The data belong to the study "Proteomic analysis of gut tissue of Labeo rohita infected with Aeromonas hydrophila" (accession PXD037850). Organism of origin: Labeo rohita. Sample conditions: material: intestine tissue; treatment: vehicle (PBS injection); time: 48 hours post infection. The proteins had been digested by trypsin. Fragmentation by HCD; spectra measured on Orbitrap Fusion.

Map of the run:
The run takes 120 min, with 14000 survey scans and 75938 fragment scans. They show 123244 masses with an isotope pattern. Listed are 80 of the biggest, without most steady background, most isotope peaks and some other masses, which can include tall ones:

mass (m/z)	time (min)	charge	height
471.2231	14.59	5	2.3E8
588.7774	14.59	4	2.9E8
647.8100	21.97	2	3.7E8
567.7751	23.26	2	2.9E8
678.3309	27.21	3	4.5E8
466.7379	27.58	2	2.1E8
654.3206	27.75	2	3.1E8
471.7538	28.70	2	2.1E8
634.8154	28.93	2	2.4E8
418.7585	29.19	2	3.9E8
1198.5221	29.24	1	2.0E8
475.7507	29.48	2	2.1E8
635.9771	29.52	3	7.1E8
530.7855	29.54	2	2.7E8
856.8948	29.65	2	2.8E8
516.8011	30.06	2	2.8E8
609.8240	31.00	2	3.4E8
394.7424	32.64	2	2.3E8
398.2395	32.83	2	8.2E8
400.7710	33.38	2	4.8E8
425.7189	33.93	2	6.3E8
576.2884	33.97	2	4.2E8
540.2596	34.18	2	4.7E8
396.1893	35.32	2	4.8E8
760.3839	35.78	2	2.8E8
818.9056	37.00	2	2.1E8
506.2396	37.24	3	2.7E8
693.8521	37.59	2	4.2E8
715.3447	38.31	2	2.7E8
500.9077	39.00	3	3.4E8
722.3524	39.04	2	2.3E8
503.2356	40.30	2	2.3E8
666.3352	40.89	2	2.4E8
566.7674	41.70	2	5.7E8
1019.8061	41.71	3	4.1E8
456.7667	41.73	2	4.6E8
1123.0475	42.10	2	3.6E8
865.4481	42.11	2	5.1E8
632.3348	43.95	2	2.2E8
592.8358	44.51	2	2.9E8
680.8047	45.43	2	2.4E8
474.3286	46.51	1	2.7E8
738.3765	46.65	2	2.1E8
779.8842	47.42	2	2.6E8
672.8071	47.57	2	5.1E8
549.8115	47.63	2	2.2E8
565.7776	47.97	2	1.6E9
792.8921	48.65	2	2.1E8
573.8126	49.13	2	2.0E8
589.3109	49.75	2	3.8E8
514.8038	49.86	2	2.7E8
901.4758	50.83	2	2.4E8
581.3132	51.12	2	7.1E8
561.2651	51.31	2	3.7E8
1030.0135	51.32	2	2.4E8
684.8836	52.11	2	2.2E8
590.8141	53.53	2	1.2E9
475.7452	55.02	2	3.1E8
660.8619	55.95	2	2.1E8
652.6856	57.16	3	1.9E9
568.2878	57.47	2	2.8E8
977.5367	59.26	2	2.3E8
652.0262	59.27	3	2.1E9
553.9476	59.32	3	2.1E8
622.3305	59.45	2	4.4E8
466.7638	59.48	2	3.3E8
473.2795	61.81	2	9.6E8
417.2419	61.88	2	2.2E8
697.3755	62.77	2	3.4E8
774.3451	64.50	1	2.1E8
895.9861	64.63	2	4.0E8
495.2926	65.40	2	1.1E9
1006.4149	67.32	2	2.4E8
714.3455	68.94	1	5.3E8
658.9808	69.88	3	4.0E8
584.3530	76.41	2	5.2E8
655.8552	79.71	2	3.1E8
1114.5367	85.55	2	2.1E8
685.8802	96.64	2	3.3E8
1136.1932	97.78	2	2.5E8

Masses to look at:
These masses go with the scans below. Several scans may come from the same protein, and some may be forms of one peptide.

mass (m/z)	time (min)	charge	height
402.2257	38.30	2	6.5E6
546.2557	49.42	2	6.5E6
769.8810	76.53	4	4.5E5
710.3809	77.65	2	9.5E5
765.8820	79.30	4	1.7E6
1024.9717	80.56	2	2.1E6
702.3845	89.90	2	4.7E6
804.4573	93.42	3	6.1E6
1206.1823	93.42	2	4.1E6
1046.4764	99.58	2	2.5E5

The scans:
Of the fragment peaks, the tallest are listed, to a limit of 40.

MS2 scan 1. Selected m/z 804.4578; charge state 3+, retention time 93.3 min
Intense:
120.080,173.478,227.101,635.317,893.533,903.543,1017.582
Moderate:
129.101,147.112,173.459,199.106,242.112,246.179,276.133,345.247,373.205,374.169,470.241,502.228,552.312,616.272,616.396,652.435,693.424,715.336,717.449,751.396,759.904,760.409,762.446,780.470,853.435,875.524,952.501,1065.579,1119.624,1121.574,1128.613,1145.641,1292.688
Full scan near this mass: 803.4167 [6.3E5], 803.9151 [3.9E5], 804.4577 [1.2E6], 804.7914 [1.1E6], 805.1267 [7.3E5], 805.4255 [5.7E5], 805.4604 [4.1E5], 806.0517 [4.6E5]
Call: (ac)-AQKPLLSLPEFQNVSTGTLVVK
Certainty: 0.99
Ions assigned: 147.112 y1, 246.179 y2, 345.247 y3, 616.396 y6, 717.449 y7, 903.543 y9, 1017.582 y10, 1145.641 y11, 759.904 y14++, 242.112 b2, 693.424 b6, 893.533 b8, 1119.624 b10, 129.101 y1-H2O, 1128.613 y11-NH3, 751.396 y14-NH3++, 762.446 b7-H2O, 875.524 b8-H2O, 199.106 internal PE-CO, 227.101 internal PE, 276.133 internal FQ, 373.205 internal TGTL, 374.169 internal PEF, 502.228 internal PEFQ, 616.272 internal PEFQN, 715.336 internal PEFQNV, 120.080 immonium F, 760.409 y14++ isotope

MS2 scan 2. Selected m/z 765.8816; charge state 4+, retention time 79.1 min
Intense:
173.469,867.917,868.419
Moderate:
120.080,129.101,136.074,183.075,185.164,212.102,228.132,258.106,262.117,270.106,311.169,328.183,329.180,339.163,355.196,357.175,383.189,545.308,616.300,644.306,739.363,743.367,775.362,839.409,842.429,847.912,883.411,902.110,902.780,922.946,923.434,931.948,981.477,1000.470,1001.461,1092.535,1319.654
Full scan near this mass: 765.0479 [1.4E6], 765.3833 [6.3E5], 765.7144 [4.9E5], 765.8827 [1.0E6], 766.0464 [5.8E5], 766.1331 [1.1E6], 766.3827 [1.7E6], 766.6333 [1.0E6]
Call: EAGVPDGLFNVVQGGAETGGLLC(cam)HHPMVAK
Certainty: 0.90
Ions assigned: 545.308 y5, 1092.535 y9, 1319.654 y12, 839.409 y16++, 867.917 y17++, 931.948 y18++, 981.477 y19++, 902.110 y26+++, 258.106 b3, 357.175 b4, 739.363 b8, 1000.470 b10, 129.101 y1-H2O, 922.946 y18-H2O++, 923.434 y18-NH3++, 183.075 b2-H2O, 339.163 b4-H2O, 868.419 b9-H2O, 329.180 a4, 228.132 internal VQ, 262.117 internal FN, 270.106 internal PDG, 383.189 internal PDGL, 120.080 immonium F

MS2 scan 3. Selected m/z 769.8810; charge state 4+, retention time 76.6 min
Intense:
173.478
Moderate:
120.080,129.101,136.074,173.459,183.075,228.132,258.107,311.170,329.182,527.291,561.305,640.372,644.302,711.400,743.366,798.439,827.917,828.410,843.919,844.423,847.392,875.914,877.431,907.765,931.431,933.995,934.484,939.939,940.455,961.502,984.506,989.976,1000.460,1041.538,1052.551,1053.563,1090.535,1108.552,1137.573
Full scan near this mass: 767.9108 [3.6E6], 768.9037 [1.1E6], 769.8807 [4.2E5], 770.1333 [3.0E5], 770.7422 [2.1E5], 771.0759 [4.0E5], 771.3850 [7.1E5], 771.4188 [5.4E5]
Compared with scan 2, this peptide measures about 16.00 Da heavier. The peaks in common include scan 2's b3 and b10. Shifted by that mass, divided by the ion's charge: scan 2's y5 to 561.305, y9 to 1108.552, y16++ to 847.392, y17++ to 875.914, y18++ to 939.939.
Call: EAGVPDGLFNVVQGGAETGGLLC(cam)HHPM(ox)VAK
Certainty: 0.60
Close rivals: another sequence or form (confidence 0.40)
Ions assigned: 561.305 y5, 1108.552 y9, 847.392 y16++, 875.914 y17++, 939.939 y18++, 940.455 y27+++, 258.107 b3, 1000.460 b10, 129.101 y1-H2O, 843.919 y17-CH4SO++, 931.431 y18-NH3++, 183.075 b2-H2O, 228.132 internal AGV, 329.182 internal TGGL, 644.302 internal PDGLFN, 120.080 immonium F, 844.423 y17-CH4SO++ isotope

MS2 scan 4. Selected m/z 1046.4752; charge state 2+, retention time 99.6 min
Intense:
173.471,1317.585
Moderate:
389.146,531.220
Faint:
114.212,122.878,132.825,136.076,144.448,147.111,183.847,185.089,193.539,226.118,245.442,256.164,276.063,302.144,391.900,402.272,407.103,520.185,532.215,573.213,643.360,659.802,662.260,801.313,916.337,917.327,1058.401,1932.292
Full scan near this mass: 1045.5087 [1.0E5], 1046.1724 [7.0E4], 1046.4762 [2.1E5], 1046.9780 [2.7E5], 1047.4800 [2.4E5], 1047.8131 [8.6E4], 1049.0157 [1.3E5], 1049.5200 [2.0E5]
Call: (carb)-VLC(cam)DMIPC(cam)GEEEVDAAIK
Certainty: 0.40
Close rivals: another sequence or form (confidence 0.60)
Ions assigned: 147.111 y1, 402.272 y4, 1317.585 y12, 256.164 b2, 531.220 b4, 662.260 b5, 389.146 internal LC(cam)D, 407.103 internal C(cam)DM, 520.185 internal LC(cam)DM

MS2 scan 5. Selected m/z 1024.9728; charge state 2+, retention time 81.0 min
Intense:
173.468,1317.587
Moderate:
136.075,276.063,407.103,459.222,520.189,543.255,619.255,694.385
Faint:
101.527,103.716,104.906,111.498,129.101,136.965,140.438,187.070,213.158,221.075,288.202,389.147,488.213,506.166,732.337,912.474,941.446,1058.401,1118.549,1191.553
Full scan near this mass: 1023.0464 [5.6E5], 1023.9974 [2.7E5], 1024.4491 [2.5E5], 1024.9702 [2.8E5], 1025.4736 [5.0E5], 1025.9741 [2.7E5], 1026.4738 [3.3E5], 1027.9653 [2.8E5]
Call: VLC(cam)DMIPC(cam)GEEEVDAAIK
Certainty: 0.60
Close rivals: another sequence or form (confidence 0.40)
Ions assigned: 1317.587 y12, 213.158 b2, 488.213 b4, 619.255 b5, 732.337 b6, 129.101 y1-H2O, 389.147 internal LC(cam)D, 407.103 internal C(cam)DM, 520.189 internal LC(cam)DM

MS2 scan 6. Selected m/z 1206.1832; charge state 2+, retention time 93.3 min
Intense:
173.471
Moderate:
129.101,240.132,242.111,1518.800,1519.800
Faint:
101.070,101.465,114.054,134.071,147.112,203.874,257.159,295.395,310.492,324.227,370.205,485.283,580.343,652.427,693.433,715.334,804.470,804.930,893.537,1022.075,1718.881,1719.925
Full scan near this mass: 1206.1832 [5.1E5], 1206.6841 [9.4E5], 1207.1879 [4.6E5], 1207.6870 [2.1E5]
The same neutral mass as scan 1, at another charge and at about the same time. Recurring here: scan 1's b2, b6, b8 and y1.
Call: (ac)-AQKPLLSLPEFQNVSTGTLVVK
Certainty: 0.90
Ions assigned: 147.112 y1, 804.470 y8, 1518.800 y14, 114.054 b1, 242.111 b2, 370.205 b3, 580.343 b5, 693.433 b6, 893.537 b8, 129.101 y1-H2O, 324.227 internal PLL, 715.334 internal PEFQNV, 101.070 immonium Q, 1519.800 y14 isotope

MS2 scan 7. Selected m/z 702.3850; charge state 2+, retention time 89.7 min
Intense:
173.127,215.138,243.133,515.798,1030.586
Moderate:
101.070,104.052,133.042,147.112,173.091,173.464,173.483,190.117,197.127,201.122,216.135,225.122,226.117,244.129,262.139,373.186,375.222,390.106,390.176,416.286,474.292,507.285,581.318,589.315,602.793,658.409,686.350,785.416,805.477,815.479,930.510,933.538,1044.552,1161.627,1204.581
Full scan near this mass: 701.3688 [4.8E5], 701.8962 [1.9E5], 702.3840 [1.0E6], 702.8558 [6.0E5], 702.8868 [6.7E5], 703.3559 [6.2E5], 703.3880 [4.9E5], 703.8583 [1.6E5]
Call: EIMPQFLEAVVK
Certainty: 0.99
Ions assigned: 147.112 y1, 416.286 y4, 658.409 y6, 805.477 y7, 933.538 y8, 1030.586 y9, 515.798 y9++, 1161.627 y10, 581.318 y10++, 243.133 b2, 507.285 y9-NH3++, 225.122 b2-H2O, 215.138 a2, 226.117 internal PQ, 373.186 internal PQF, 686.350 internal PQFLEA, 101.070 immonium Q, 104.052 immonium M
Probable co-eluting peptide: SIC(cam)NDILDVLDK (2+), giving 201.122 b2, 262.139 y2, 375.222 y3, 474.292 y4, 589.315 y5, 815.479 y7, 930.510 y8, 1044.552 y9, 1204.581 y10

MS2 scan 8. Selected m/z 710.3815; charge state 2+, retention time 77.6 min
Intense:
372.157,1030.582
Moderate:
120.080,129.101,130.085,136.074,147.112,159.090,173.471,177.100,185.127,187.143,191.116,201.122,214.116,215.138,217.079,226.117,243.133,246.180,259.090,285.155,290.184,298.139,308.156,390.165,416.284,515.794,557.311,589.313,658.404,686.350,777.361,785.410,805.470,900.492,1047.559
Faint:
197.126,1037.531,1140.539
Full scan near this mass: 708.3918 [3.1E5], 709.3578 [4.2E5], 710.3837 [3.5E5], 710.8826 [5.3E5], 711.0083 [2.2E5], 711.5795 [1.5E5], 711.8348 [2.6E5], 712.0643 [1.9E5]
Against scan 7, the neutral mass is about 15.99 Da heavier. Shared peaks include scan 7's b2, y1, y4, y6, y7, y9 and y9++. Moved by the same mass, divided by the ion's charge: that scan's y10++ to 589.313.
Call: EIM(ox)PQFLEAVVK
Certainty: 0.99
Ions assigned: 147.112 y1, 246.180 y2, 416.284 y4, 658.404 y6, 805.470 y7, 1030.582 y9, 515.794 y9++, 589.313 y10++, 243.133 b2, 390.165 b3, 129.101 y1-H2O, 130.085 y1-NH3, 557.311 y10-CH4SO++, 372.157 b3-H2O, 215.138 a2, 226.117 internal PQ, 120.080 immonium F

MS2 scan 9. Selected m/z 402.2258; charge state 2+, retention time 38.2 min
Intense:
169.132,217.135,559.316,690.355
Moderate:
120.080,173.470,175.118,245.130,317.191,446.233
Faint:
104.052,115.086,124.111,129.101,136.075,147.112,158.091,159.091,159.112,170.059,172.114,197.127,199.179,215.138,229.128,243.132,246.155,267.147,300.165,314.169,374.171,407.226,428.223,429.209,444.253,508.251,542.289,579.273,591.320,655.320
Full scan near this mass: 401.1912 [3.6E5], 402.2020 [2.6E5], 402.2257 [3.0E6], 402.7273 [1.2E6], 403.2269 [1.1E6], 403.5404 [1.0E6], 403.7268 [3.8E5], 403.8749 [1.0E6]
Call: IMLEAAR
Certainty: 0.99
Ions assigned: 175.118 y1, 246.155 y2, 317.191 y3, 446.233 y4, 559.316 y5, 690.355 y6, 245.130 b2, 158.091 y1-NH3, 229.128 y2-NH3, 300.165 y3-NH3, 428.223 y4-H2O, 429.209 y4-NH3, 542.289 y5-NH3, 217.135 a2, 215.138 internal LE-CO, 243.132 internal LE, 314.169 internal LEA, 374.171 internal MLE, 104.052 immonium M

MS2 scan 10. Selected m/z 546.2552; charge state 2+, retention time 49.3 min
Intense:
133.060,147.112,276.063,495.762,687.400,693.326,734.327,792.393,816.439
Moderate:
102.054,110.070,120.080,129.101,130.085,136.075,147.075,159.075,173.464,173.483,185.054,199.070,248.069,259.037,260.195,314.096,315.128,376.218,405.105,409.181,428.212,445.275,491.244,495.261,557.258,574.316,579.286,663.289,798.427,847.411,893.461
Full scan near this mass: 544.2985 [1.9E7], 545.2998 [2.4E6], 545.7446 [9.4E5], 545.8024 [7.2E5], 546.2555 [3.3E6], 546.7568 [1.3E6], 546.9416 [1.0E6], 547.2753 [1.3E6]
Call: DC(cam)ELENAIK
Certainty: 0.99
Ions assigned: 147.112 y1, 260.195 y2, 445.275 y4, 574.316 y5, 687.400 y6, 816.439 y7, 276.063 b2, 405.105 b3, 129.101 y1-H2O, 130.085 y1-NH3, 798.427 y7-H2O, 248.069 a2, 315.128 internal ENA, 428.212 internal LENA, 102.054 immonium E

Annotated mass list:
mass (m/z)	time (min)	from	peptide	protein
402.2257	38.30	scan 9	IMLEAAR	4-trimethylaminobutyraldehyde dehydrogenase (A0A498NRW6)
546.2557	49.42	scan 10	DC(cam)ELENAIK	4-trimethylaminobutyraldehyde dehydrogenase (A0A498NRW6)
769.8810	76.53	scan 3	EAGVPDGLFNVVQGGAETGGLLC(cam)HHPM(ox)VAK (uncertain)	4-trimethylaminobutyraldehyde dehydrogenase (A0A498NRW6), if the peptide is right
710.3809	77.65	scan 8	EIM(ox)PQFLEAVVK	4-trimethylaminobutyraldehyde dehydrogenase (A0A498NRW6)
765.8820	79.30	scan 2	EAGVPDGLFNVVQGGAETGGLLC(cam)HHPMVAK	4-trimethylaminobutyraldehyde dehydrogenase (A0A498NRW6)
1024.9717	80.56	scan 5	VLC(cam)DMIPC(cam)GEEEVDAAIK (uncertain)	4-trimethylaminobutyraldehyde dehydrogenase (A0A498NRW6), if the peptide is right
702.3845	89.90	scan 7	EIMPQFLEAVVK	4-trimethylaminobutyraldehyde dehydrogenase (A0A498NRW6)
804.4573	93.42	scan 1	(ac)-AQKPLLSLPEFQNVSTGTLVVK	4-trimethylaminobutyraldehyde dehydrogenase (A0A498NRW6)
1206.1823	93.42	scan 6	(ac)-AQKPLLSLPEFQNVSTGTLVVK	4-trimethylaminobutyraldehyde dehydrogenase (A0A498NRW6)
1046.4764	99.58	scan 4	(carb)-VLC(cam)DMIPC(cam)GEEEVDAAIK (only a guess)	4-trimethylaminobutyraldehyde dehydrogenase (A0A498NRW6), if the peptide is right

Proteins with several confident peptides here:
- Scans 1, 2, 6, 7, 8, 9 and 10: 5 peptides of 4-trimethylaminobutyraldehyde dehydrogenase (ROHU_014846, A0A498NRW6). These scans cover residues 2-23, 90-96, 212-241, 280-288 and 313-324 of its 508 residues. Scans 3, 4 and 5 may belong here too.